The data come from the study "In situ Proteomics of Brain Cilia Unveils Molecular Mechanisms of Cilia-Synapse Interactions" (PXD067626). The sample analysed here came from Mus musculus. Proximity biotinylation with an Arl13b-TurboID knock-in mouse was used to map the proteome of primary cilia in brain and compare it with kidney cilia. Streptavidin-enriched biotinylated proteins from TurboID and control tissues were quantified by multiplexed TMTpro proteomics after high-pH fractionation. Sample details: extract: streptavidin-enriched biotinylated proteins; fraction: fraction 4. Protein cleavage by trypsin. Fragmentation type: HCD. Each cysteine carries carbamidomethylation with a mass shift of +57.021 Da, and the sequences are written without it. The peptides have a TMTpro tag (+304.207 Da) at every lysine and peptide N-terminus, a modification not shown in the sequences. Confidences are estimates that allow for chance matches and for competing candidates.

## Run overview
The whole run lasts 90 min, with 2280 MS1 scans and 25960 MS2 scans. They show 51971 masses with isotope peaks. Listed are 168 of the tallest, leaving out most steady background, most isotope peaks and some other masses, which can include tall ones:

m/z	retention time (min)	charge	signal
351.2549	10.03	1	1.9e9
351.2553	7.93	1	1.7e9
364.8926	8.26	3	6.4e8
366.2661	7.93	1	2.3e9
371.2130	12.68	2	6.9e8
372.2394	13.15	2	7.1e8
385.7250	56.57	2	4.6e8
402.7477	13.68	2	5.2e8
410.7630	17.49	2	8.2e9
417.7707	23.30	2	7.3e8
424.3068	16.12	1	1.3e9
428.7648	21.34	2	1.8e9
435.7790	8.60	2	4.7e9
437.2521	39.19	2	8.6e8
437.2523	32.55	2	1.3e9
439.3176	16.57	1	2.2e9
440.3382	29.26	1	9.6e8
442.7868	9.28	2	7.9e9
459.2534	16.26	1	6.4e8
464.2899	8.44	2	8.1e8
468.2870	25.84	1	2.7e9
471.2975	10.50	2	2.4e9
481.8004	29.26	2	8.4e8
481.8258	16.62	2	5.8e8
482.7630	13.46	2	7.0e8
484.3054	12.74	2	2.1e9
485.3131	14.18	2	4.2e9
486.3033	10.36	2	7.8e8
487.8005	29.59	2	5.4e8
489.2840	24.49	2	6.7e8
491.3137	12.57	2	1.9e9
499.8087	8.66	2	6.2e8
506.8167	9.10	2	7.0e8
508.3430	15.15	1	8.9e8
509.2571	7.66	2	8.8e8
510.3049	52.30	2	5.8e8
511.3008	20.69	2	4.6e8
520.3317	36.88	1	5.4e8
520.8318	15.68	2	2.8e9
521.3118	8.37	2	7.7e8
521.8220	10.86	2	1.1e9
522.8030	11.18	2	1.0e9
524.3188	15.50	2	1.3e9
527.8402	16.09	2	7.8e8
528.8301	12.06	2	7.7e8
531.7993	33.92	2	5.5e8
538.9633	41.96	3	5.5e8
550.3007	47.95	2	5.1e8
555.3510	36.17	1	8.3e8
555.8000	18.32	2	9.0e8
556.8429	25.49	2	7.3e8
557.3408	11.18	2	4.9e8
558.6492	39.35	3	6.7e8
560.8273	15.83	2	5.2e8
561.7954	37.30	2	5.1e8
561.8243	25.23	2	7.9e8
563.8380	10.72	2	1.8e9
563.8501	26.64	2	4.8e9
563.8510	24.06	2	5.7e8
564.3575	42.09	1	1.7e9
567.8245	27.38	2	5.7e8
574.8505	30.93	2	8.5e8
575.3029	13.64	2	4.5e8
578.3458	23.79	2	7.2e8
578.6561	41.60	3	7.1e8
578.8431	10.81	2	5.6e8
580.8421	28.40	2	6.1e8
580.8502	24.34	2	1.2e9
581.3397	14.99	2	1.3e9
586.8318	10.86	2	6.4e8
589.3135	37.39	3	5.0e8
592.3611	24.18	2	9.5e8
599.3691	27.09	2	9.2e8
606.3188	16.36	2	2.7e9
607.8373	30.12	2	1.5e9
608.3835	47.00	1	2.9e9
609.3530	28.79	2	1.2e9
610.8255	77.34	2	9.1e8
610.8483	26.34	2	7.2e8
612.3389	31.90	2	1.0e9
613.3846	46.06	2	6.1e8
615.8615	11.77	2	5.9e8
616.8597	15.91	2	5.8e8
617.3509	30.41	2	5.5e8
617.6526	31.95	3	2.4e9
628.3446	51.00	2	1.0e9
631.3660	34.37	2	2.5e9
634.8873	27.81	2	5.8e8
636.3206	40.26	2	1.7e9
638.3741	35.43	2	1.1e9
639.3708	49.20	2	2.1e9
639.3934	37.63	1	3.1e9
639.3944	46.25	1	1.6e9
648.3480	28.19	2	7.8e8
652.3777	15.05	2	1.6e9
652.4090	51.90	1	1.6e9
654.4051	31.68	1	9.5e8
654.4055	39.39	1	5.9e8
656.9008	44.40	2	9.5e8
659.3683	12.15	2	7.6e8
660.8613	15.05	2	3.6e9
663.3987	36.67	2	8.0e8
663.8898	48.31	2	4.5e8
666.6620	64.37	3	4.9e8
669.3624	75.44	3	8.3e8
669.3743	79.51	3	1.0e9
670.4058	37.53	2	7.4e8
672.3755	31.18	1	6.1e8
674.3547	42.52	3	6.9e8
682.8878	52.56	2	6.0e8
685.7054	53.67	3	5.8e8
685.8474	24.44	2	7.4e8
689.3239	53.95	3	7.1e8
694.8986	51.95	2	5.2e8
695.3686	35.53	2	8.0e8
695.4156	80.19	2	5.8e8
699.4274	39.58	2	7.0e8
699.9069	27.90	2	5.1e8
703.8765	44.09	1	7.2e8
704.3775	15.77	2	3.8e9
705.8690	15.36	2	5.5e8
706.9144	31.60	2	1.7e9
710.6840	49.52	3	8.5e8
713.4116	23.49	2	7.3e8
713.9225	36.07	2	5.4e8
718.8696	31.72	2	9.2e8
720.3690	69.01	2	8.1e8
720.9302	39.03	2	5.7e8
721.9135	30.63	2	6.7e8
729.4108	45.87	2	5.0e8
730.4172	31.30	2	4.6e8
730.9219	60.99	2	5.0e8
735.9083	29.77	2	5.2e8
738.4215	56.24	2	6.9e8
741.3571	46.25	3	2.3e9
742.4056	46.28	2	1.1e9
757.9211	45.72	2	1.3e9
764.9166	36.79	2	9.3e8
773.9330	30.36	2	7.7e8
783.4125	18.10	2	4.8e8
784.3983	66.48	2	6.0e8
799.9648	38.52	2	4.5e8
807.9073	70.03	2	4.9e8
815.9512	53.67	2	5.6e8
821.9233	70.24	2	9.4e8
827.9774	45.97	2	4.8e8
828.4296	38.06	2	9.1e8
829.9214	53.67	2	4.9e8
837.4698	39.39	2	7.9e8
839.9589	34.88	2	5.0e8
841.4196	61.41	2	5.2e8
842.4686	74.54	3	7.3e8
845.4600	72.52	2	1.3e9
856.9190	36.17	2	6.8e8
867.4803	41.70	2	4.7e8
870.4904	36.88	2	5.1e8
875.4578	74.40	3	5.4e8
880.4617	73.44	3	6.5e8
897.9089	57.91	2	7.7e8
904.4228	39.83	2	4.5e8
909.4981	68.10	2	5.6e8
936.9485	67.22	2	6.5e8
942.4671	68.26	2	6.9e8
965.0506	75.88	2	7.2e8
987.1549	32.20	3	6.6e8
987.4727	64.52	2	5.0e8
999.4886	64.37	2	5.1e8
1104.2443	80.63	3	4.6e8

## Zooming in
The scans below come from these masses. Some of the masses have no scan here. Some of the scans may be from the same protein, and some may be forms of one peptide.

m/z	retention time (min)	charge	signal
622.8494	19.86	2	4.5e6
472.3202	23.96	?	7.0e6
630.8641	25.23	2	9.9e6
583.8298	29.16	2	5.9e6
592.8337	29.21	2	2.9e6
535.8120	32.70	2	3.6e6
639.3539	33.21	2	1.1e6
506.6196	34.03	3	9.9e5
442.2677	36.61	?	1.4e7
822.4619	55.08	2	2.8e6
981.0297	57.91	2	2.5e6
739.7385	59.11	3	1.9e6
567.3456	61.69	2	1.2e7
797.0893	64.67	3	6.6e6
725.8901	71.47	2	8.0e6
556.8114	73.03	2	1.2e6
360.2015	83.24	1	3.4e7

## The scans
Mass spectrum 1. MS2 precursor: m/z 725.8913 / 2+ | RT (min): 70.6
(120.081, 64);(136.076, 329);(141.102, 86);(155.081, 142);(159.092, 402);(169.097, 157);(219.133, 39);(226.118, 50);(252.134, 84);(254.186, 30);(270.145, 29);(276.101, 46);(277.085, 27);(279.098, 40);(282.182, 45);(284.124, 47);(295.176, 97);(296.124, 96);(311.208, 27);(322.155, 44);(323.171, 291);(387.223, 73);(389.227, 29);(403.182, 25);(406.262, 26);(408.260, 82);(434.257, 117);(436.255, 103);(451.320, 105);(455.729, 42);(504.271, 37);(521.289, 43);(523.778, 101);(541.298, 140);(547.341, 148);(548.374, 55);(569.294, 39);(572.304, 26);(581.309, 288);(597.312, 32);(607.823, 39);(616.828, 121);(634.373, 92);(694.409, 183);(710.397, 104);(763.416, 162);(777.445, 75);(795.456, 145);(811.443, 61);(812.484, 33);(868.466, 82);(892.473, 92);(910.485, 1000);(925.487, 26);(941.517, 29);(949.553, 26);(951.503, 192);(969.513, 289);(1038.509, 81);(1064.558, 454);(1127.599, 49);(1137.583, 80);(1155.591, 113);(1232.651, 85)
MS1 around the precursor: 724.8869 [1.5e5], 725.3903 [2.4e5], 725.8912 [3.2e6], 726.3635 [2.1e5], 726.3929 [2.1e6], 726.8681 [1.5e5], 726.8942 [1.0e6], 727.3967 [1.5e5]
Marked peaks: imm F 120.08, y(2)+ 219.13, internal-GPA 226.12, internal-PGP 252.13, internal-PAI 282.18, internal-PGPA 323.17, y(4)+ 387.22, a(1)+ 406.26, b(1)+ 434.26, internal-PGPAI 436.26, y(6)+ 541.30, b(2)+ 547.34, b(3)+ 694.41, b(4)-H2O+ 777.45, b(4)+ 795.46, b(5)-H2O+ 892.47, b(5)+ 910.49, b(7)+ 1064.56, b(9)+ 1232.65
Match: ELFTDPGPAIS
Assignment confidence: 99%
Protein: Cullin-9 (Cul9, Q80TT8)

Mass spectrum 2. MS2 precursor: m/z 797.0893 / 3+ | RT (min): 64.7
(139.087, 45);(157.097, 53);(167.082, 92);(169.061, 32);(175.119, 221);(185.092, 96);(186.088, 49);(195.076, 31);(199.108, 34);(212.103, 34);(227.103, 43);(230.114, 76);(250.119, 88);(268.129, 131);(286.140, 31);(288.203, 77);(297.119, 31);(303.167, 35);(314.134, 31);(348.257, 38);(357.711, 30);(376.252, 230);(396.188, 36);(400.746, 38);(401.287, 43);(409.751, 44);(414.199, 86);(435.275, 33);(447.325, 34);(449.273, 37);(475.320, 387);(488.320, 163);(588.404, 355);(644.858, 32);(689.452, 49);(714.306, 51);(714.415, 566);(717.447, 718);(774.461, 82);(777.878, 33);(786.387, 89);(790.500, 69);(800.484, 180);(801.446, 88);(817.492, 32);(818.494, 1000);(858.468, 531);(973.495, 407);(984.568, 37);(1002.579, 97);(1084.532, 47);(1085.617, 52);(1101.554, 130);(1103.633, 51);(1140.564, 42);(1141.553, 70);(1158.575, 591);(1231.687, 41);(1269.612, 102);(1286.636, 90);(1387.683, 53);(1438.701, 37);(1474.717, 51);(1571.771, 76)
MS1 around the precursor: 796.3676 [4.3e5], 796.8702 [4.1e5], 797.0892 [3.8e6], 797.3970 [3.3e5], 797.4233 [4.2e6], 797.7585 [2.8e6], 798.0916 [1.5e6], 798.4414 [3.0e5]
Marked peaks: internal-PS-CO 157.10, internal-PS-H2O 167.08, y(1)+ 175.12, internal-PS 185.09, internal-QG 186.09, internal-TP 199.11, internal-TQ-H2O 212.10, internal-PE 227.10, internal-TQ 230.11, internal-TPS-H2O 268.13, internal-TPS 286.14, y(2)+ 288.20, internal-SPE 314.13, a(1)+ 348.26, y(6)++ 357.71, b(1)+ 376.25, y(3)+ 401.29, internal-PSTQ 414.20, a(2)+ 447.33, b(2)+ 475.32, y(4)+ 488.32, b(3)+ 588.40, a(4)+ 689.45, y(6)+ 714.42, b(4)+ 717.45, y(15)-NH3++ 777.88, y(15)++ 786.39, a(5)+ 790.50, b(5)-H2O+ 800.48, y(7)+ 801.45, b(5)+ 818.49, y(8)+ 858.47, y(9)+ 973.50, b(7)-H2O+ 984.57, b(7)+ 1002.58, y(10)-NH3+ 1084.53, b(8)-H2O+ 1085.62, y(10)+ 1101.55, b(8)+ 1103.63, y(11)-H2O+ 1140.56, y(11)-NH3+ 1141.55, y(11)+ 1158.58, b(9)+ 1231.69, y(12)-NH3+ 1269.61, y(12)+ 1286.64, y(13)+ 1387.68, y(14)+ 1474.72, y(15)+ 1571.77
Match: AVLETPSTQGQDGSPESLIR
Assignment confidence: 99%
Protein: Cullin-9 (Cul9, Q80TT8)

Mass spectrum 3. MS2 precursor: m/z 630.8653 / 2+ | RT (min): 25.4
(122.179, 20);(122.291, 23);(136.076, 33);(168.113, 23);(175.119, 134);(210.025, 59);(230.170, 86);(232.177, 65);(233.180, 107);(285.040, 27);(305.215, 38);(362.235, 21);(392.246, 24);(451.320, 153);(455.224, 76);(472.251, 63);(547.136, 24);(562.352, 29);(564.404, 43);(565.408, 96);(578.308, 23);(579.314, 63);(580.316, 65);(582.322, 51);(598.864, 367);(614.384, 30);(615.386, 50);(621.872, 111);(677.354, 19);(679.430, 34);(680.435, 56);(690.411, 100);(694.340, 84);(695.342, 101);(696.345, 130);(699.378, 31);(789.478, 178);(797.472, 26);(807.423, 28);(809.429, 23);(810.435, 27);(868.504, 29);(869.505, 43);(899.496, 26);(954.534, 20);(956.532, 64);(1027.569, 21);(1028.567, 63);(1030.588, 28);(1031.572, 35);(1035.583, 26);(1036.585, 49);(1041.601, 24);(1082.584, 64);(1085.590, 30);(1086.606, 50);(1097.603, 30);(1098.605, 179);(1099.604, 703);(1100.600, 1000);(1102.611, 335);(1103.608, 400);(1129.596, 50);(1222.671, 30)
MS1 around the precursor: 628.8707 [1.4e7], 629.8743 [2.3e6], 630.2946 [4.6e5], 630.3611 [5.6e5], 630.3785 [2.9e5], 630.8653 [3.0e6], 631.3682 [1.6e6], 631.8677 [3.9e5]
Marked peaks: y(1)+ 175.12, cleaved tag 305.22, b(1)+ 362.24, y(4)-NH3+ 455.22, y(4)+ 472.25, b(3)+ 562.35, b(5)+ 690.41, y(7)+ 699.38, b(6)+ 789.48, y(9)+ 899.50, b(9)+ 1086.61
Match: GSLGAVPAER
Assignment confidence: 90%
Protein: Protein prenyltransferase alpha subunit repeat containing 1 (Ptar1, A0A494B9V8)

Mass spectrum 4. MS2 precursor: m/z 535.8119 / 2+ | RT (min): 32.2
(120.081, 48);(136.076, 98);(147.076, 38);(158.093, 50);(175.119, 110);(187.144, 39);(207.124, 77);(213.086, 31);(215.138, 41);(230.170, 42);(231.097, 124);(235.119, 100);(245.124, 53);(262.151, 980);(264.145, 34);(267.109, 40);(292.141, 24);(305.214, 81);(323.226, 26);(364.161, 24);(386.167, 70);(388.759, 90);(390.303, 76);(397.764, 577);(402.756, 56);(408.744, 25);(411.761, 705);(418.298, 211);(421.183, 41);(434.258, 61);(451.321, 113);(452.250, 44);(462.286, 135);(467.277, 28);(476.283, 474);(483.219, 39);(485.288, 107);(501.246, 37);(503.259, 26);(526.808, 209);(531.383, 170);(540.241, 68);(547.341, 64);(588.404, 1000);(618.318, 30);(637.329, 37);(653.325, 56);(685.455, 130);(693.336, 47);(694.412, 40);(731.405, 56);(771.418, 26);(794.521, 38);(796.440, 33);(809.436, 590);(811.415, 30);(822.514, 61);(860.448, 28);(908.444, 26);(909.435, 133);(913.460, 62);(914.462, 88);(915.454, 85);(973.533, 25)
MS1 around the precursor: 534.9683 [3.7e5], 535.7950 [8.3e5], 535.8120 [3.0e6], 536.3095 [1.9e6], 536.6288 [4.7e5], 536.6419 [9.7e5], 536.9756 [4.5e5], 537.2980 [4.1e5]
Marked peaks: internal-PH-CO 207.12, y(2)-H2O+ 231.10, internal-PH 235.12, internal-HE 267.11, internal-GPH 292.14, cleaved tag 305.21, internal-PHE 364.16, y(3)+ 386.17, a(1)+ 390.30, b(5)-H2O++ 402.76, b(5)++ 411.76, b(1)+ 418.30, internal-GPHE 421.18, b(6)-H2O++ 467.28, b(6)++ 476.28, y(4)+ 483.22, parent-H2O++ 526.81, b(2)+ 531.38, y(5)+ 540.24, b(3)+ 588.40, y(6)+ 653.33, b(4)+ 685.46, a(5)+ 794.52, b(5)+ 822.51
Match: LLGPHET
Assignment confidence: 99%
Protein: Guanine nucleotide-exchange factor SEC12 (Preb, Q9WUQ2)

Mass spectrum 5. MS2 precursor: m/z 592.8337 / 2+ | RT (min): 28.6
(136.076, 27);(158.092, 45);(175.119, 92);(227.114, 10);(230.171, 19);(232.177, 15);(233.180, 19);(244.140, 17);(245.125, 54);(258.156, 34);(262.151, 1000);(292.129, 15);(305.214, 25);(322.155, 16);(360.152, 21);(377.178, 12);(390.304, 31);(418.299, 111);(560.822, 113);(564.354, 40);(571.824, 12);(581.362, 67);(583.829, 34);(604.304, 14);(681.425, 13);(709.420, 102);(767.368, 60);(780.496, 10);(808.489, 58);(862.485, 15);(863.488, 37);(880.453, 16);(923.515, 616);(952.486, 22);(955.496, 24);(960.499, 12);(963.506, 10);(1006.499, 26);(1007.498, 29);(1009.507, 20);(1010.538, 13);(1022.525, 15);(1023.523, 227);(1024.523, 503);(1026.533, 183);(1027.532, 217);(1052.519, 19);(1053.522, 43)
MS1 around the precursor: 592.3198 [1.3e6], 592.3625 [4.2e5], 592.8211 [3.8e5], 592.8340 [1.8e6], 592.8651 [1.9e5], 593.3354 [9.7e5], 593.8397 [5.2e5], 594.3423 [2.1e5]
Marked peaks: imm Y 136.08, y(1)-NH3+ 158.09, y(1)+ 175.12, y(2)-H2O+ 244.14, y(2)-NH3+ 245.13, y(2)+ 262.15, internal-YQ 292.13, cleaved tag 305.21, y(3)-NH3+ 360.15, y(3)+ 377.18, a(1)+ 390.30, b(1)+ 418.30, b(2)+ 581.36, parent-H2O++ 583.83, y(5)+ 604.30, a(3)+ 681.43, b(3)+ 709.42, y(6)+ 767.37, a(4)+ 780.50, b(4)+ 808.49, b(5)+ 923.52, b(6)+ 1010.54
Match: LYQVDSR
Assignment confidence: 99%
Protein: 5'-AMP-activated protein kinase catalytic subunit alpha-1 (Prkaa1, Q5EG47)

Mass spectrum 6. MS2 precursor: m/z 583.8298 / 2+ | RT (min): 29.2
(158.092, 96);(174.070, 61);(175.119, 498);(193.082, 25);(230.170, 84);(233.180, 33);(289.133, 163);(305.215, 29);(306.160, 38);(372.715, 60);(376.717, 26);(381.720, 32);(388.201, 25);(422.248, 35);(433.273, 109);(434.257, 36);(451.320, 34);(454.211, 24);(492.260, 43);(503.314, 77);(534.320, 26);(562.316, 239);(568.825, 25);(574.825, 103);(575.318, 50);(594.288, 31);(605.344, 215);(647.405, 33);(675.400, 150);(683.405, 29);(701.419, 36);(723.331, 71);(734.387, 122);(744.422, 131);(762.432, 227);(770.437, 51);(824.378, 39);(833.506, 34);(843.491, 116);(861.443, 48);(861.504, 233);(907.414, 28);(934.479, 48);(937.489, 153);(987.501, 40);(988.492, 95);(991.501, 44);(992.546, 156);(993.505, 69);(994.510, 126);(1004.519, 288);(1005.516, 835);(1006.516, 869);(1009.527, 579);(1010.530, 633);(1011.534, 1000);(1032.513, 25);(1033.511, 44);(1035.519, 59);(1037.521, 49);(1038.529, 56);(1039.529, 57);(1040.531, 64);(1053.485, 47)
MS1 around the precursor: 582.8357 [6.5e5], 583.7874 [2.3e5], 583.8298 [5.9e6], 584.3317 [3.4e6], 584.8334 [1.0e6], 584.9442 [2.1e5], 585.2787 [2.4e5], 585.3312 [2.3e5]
Marked peaks: y(1)-NH3+ 158.09, y(1)+ 175.12, y(2)-NH3+ 289.13, cleaved tag 305.22, y(2)+ 306.16, y(3)-NH3+ 388.20, b(1)+ 434.26, y(4)+ 492.26, a(2)+ 534.32, b(2)+ 562.32, parent-H2O++ 574.83, parent-NH3++ 575.32, y(5)+ 605.34, a(3)+ 647.41, b(3)+ 675.40, b(4)-H2O+ 744.42, b(4)+ 762.43, a(5)+ 833.51, b(5)-H2O+ 843.49, b(5)+ 861.50, b(6)+ 992.55
Match: EQLSVMR
Assignment confidence: 99%
Protein: Echinoderm microtubule-associated protein-like 1 (Eml1, Q05BC3) (or a close relative)

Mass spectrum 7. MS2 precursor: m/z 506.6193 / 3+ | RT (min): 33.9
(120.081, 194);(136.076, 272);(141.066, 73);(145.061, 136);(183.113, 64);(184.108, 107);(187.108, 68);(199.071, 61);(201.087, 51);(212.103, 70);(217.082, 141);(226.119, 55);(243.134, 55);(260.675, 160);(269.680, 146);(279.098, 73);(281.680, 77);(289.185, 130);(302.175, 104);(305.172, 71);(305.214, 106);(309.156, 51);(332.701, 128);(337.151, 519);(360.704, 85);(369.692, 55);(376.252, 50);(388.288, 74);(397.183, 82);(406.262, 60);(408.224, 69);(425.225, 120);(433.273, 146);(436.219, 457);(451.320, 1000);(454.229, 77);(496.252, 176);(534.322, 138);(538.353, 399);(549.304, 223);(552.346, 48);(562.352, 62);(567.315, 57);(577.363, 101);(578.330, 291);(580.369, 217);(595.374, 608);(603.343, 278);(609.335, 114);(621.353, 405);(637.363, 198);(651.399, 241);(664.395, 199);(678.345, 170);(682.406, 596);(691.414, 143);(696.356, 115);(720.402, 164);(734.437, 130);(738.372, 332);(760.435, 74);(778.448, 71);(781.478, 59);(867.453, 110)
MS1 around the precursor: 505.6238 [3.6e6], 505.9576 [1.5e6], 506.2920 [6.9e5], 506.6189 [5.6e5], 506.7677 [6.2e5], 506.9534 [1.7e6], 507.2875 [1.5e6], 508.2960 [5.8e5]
Marked peaks: imm F 120.08, y(2)-H2O++ 281.68, cleaved tag 305.21, b(1)+ 376.25, b(2)+ 433.27, y(1)+ 451.32, a(3)+ 552.35, y(2)-H2O+ 562.35, y(2)+ 580.37, b(4)+ 637.36, y(3)+ 651.40, b(5)-H2O+ 720.40, b(6)+ 867.45
Match: AGFGTEAEK
Assignment confidence: 99%
Protein: Isoform 2 of Serine/threonine-protein kinase TAO2 (Taok2, Q6ZQ29-2) (or a close relative)

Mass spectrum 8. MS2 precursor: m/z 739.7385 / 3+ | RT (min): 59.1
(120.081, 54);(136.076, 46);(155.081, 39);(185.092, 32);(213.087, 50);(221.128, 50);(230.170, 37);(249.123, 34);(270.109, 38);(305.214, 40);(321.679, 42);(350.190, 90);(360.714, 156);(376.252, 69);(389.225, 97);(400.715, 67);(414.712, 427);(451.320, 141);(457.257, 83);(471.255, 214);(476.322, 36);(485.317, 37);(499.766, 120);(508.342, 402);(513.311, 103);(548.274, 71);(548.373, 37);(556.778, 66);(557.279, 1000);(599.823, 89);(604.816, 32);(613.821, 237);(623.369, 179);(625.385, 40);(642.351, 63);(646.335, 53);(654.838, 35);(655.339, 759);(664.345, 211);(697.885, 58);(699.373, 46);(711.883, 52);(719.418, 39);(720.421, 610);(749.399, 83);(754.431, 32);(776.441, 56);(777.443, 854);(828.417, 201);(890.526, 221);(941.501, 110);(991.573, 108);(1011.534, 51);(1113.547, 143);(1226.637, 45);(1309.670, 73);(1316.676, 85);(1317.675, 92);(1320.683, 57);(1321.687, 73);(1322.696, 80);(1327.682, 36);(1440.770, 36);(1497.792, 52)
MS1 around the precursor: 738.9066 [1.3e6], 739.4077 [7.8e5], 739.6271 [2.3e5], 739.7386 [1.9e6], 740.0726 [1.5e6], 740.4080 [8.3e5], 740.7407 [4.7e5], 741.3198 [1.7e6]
Marked peaks: internal-GP 155.08, internal-PD-CO 185.09, internal-PD 213.09, internal-GPD 270.11, cleaved tag 305.21, b(3)++ 321.68, b(4)++ 350.19, y(4)++ 360.71, b(1)+ 376.25, y(5)++ 389.23, b(5)++ 414.71, y(1)+ 451.32, b(6)++ 471.26, a(2)+ 485.32, b(7)++ 499.77, y(2)+ 508.34, b(2)+ 513.31, b(8)-H2O++ 548.27, b(8)++ 557.28, b(9)-H2O++ 604.82, b(9)++ 613.82, y(3)+ 623.37, b(3)+ 642.35, b(10)-H2O++ 655.34, b(10)++ 664.35, b(4)+ 699.37, b(11)-H2O++ 711.88, y(4)+ 720.42, b(12)++ 749.40, y(5)+ 777.44, b(5)+ 828.42, y(6)+ 890.53, b(6)+ 941.50, y(7)+ 991.57, b(8)+ 1113.55, b(9)+ 1226.64, b(10)-H2O+ 1309.67, b(10)+ 1327.68, b(11)+ 1440.77, b(12)+ 1497.79
Match: AHEGEIGDLTLGPDGK
Assignment confidence: 99%
Protein: Guanine nucleotide-exchange factor SEC12 (Preb, Q9WUQ2)

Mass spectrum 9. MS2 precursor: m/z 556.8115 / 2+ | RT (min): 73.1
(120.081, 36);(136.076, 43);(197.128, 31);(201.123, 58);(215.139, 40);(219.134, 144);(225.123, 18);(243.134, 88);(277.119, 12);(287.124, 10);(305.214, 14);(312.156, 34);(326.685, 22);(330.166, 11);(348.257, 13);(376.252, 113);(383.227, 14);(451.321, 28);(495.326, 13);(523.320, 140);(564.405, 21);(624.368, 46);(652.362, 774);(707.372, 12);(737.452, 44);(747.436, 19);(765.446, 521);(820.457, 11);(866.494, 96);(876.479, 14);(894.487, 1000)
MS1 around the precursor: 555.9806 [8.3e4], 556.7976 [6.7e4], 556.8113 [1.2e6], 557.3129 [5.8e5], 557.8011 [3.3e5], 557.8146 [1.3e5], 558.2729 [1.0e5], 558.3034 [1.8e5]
Marked peaks: imm F 120.08, y(2)-H2O+ 201.12, internal-EL-CO 215.14, y(2)+ 219.13, internal-EL-H2O 225.12, internal-EL 243.13, internal-FE 277.12, cleaved tag 305.21, y(3)-H2O+ 330.17, a(1)+ 348.26, b(1)+ 376.25, a(2)+ 495.33, b(2)+ 523.32, a(3)+ 624.37, b(3)+ 652.36, a(4)+ 737.45, b(4)-H2O+ 747.44, b(4)+ 765.45, a(5)+ 866.49, b(5)-H2O+ 876.48, b(5)+ 894.49
Match: AFELELS
Assignment confidence: 98%
Protein: Proteasome subunit alpha type-3 (Psma3, O70435)

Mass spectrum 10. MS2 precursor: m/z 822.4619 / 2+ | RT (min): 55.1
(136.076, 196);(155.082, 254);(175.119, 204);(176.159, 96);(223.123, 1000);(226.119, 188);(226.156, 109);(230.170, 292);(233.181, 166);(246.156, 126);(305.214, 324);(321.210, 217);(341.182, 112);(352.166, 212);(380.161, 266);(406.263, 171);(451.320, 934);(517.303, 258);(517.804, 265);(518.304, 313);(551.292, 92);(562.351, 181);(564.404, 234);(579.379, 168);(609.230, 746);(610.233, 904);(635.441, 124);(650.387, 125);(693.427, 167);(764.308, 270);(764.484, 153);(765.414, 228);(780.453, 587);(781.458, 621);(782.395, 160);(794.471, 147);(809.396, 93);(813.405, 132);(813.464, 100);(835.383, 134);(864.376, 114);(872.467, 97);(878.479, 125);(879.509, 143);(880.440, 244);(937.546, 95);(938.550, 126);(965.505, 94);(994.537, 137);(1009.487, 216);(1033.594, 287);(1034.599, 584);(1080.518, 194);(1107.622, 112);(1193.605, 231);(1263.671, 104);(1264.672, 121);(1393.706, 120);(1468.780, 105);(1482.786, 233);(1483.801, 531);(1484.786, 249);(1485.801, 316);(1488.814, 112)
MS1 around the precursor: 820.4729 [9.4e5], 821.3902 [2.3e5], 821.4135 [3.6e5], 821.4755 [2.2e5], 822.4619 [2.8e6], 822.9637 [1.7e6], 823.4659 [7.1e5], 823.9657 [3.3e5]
Marked peaks: cleaved tag 305.21, b(1)+ 406.26, y(1)+ 451.32, y(2)+ 564.40, y(3)+ 635.44, b(3)+ 650.39, y(4)+ 764.48, b(4)+ 765.41, parent-H2O++ 813.46, y(5)+ 879.51, b(5)+ 880.44, y(6)+ 994.54, b(6)+ 1009.49, b(7)+ 1080.52, y(7)+ 1107.62, b(8)+ 1193.61
Match: TMIDDEALK
Assignment confidence: 99%
Protein: 5'-AMP-activated protein kinase catalytic subunit alpha-1 (Prkaa1, Q5EG47)

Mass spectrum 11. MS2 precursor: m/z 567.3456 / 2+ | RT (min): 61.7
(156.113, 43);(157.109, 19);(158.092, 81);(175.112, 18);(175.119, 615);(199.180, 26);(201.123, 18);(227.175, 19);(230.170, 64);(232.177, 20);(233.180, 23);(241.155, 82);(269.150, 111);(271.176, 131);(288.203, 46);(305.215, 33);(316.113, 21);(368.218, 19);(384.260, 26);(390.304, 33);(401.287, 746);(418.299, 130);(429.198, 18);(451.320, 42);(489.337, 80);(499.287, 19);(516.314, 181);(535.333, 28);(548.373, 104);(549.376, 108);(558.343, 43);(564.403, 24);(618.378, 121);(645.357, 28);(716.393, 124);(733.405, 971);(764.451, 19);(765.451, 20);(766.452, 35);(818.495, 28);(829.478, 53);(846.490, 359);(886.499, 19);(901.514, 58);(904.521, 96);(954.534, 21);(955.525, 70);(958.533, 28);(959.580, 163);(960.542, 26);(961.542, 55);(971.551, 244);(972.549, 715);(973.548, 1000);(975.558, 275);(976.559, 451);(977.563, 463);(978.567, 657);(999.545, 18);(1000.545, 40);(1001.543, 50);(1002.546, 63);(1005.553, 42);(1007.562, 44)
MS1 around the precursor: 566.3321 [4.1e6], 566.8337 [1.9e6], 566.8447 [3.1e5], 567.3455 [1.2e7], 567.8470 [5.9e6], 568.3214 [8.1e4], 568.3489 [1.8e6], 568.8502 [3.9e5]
Marked peaks: y(1)-H2O+ 157.11, y(1)-NH3+ 158.09, y(1)+ 175.12, internal-LL-CO 199.18, internal-LL 227.18, y(2)-NH3+ 271.18, y(2)+ 288.20, cleaved tag 305.22, internal-AED 316.11, y(3)-NH3+ 384.26, a(1)+ 390.30, y(3)+ 401.29, b(1)+ 418.30, internal-AEDL 429.20, b(2)+ 489.34, y(4)-NH3+ 499.29, y(4)+ 516.31, parent-H2O++ 558.34, b(3)+ 618.38, y(5)+ 645.36, y(6)+ 716.39, b(4)+ 733.41, a(5)+ 818.50, b(5)+ 846.49, b(6)+ 959.58
Match: IAEDLLR
Assignment confidence: 50%
Could also be: LAEDILR (50%)
I/L variants: identical fragment masses.
Protein: Ras-related protein Rab-10 (Rab10, P61027) (or a close relative)

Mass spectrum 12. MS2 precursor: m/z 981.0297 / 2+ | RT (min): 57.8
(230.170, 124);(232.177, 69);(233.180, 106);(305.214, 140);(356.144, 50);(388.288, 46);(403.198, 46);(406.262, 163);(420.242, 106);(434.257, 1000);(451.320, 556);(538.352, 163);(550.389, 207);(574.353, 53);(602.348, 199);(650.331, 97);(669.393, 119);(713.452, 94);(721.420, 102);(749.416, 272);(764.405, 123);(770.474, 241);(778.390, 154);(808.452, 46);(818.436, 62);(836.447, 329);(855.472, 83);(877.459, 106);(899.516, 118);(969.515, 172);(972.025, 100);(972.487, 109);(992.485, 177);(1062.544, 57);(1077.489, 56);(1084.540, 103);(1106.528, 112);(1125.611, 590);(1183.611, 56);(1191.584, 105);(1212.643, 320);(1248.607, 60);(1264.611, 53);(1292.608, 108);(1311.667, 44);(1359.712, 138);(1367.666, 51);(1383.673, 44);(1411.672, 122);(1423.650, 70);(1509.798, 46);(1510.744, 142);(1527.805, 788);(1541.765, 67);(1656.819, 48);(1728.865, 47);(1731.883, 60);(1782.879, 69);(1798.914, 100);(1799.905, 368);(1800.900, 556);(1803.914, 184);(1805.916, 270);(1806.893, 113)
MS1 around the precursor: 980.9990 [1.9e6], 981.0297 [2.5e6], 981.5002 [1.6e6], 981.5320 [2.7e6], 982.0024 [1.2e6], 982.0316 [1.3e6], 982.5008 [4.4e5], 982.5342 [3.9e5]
Marked peaks: cleaved tag 305.21, internal-PEE 356.14, internal-PAFS 403.20, a(1)+ 406.26, b(1)+ 434.26, y(1)+ 451.32, y(2)+ 550.39, a(3)+ 574.35, b(3)+ 602.35, y(3)+ 713.45, a(4)+ 721.42, b(4)+ 749.42, y(11)++ 764.41, y(4)+ 770.47, a(5)+ 808.45, b(5)-H2O+ 818.44, b(5)+ 836.45, y(5)+ 899.52, parent-H2O++ 972.03, b(7)+ 1062.54, y(7)+ 1125.61, b(8)+ 1191.58, y(8)+ 1212.64, b(9)+ 1248.61, y(9)+ 1359.71, a(10)+ 1383.67, b(10)+ 1411.67, y(11)-H2O+ 1509.80, b(11)+ 1510.74, y(11)+ 1527.81
Match: EPAFSPEEGYVK
Assignment confidence: 99%
Protein: Echinoderm microtubule-associated protein-like 1 (Eml1, Q05BC3)
Probable co-eluting peptide: DTEQVDNWMSK (2+), giving y(2)+ 538.35, b(3)+ 650.33, y(3)+ 669.39, b(4)+ 778.39, y(4)+ 855.47, b(5)+ 877.46, y(5)+ 969.52, b(6)+ 992.49, y(6)+ 1084.54, b(7)+ 1106.53, y(7)+ 1183.61, b(8)+ 1292.61, y(8)+ 1311.67, b(9)+ 1423.65, y(10)+ 1541.77

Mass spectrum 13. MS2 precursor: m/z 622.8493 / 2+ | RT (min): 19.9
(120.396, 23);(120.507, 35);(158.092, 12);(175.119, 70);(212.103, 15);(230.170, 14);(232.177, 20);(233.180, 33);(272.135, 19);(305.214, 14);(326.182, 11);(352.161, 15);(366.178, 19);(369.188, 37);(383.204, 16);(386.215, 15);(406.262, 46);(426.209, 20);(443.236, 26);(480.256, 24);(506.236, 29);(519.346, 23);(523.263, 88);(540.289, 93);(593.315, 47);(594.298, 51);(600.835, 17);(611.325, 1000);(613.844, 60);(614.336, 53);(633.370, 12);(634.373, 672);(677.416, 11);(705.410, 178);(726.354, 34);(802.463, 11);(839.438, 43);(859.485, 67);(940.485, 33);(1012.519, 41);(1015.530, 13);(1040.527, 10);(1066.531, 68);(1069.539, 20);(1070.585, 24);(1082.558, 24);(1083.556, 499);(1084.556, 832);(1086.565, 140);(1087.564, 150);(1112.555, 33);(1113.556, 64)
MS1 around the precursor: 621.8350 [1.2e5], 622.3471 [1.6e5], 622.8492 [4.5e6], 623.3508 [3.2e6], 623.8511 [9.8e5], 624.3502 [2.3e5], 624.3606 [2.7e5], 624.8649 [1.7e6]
Marked peaks: y(1)-NH3+ 158.09, y(1)+ 175.12, internal-PN 212.10, y(2)-NH3+ 272.14, cleaved tag 305.21, internal-PGPN 366.18, y(3)-NH3+ 369.19, y(3)+ 386.22, b(1)+ 406.26, y(4)-NH3+ 426.21, y(4)+ 443.24, b(2)+ 519.35, y(5)-NH3+ 523.26, y(5)+ 540.29, y(6)-NH3+ 594.30, y(6)+ 611.33, parent-H2O++ 613.84, parent-NH3++ 614.34, b(3)+ 634.37, a(4)+ 677.42, b(4)+ 705.41, y(7)+ 726.35, b(5)+ 802.46, y(8)+ 839.44, b(6)+ 859.49, b(8)+ 1070.59
Match: TLDAPGPNR
Assignment confidence: 99%
Protein: Cullin-9 (Cul9, Q80TT8)

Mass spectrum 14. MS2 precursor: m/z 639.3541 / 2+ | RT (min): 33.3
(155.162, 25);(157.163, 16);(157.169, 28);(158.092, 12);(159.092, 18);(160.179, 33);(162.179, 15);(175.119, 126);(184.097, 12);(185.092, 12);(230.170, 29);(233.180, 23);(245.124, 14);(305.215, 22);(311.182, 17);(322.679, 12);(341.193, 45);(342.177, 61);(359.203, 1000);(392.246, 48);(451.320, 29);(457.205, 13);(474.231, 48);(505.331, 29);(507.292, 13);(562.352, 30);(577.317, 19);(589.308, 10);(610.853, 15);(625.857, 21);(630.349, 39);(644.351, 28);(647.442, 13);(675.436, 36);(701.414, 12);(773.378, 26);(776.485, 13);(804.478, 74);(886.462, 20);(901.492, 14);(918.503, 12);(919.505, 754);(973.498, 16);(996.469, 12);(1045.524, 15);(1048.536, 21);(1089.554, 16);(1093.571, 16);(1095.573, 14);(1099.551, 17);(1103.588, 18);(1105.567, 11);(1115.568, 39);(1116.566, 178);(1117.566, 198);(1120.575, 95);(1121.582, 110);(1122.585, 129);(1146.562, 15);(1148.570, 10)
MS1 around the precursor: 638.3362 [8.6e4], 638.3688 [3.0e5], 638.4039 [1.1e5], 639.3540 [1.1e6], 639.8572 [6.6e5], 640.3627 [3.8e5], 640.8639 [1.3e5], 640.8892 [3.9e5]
Marked peaks: y(1)-NH3+ 158.09, y(1)+ 175.12, internal-PS 185.09, y(2)-NH3+ 245.12, cleaved tag 305.22, y(3)-H2O+ 341.19, y(3)-NH3+ 342.18, y(3)+ 359.20, b(1)+ 392.25, y(4)-NH3+ 457.21, y(4)+ 474.23, b(2)+ 505.33, b(3)+ 562.35, parent-H2O++ 630.35, a(4)+ 647.44, b(4)+ 675.44, y(7)+ 773.38, a(5)+ 776.49, b(5)+ 804.48, y(8)+ 886.46, b(6)-H2O+ 901.49, b(6)+ 919.51, b(8)+ 1103.59
Match: SLGLEDPSR
Assignment confidence: 99%
Protein: DDB1- and CUL4-associated factor 6 (Dcaf6, Q9DC22)

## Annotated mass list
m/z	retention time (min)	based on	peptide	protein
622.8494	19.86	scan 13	TLDAPGPNR	Cul9
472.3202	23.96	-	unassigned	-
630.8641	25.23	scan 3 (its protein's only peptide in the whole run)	GSLGAVPAER	Ptar1 (rests on one peptide)
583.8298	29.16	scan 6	EQLSVMR	Eml1 (or a close relative)
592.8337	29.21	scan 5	LYQVDSR	Prkaa1
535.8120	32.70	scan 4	LLGPHET	Preb
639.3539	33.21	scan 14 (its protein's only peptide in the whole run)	SLGLEDPSR	Dcaf6 (rests on one peptide)
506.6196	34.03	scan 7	AGFGTEAEK	Taok2 (or a close relative)
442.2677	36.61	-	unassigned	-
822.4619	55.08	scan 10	TMIDDEALK	Prkaa1
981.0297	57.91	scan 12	EPAFSPEEGYVK	Eml1
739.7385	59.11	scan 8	AHEGEIGDLTLGPDGK	Preb
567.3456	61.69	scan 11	IAEDLLR (I or L uncertain)	Rab10 (or a close relative)
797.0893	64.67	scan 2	AVLETPSTQGQDGSPESLIR	Cul9
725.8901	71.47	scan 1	ELFTDPGPAIS	Cul9
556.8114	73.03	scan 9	AFELELS	Psma3
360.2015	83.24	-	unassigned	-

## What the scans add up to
- Scans 1, 2 and 13: 3 peptides of Cullin-9 (Cul9, Q80TT8). These scans cover residues 936-955, 1003-1011 and 1689-1699 of its 2530 residues.
- Scans 4 and 8: 2 peptides of Guanine nucleotide-exchange factor SEC12 (Preb, Q9WUQ2). These scans cover residues 194-209 and 361-367 of its 417 residues.
- Scans 5 and 10: 2 peptides of 5'-AMP-activated protein kinase catalytic subunit alpha-1 (Prkaa1, Q5EG47). These scans cover residues 297-305 and 462-468 of its 559 residues.
- Scans 6 and 12: 2 peptides of Echinoderm microtubule-associated protein-like 1 (Eml1, Q05BC3). These scans cover residues 176-187 and 626-632 of its 814 residues. 1 of the peptides could also come from a close relative.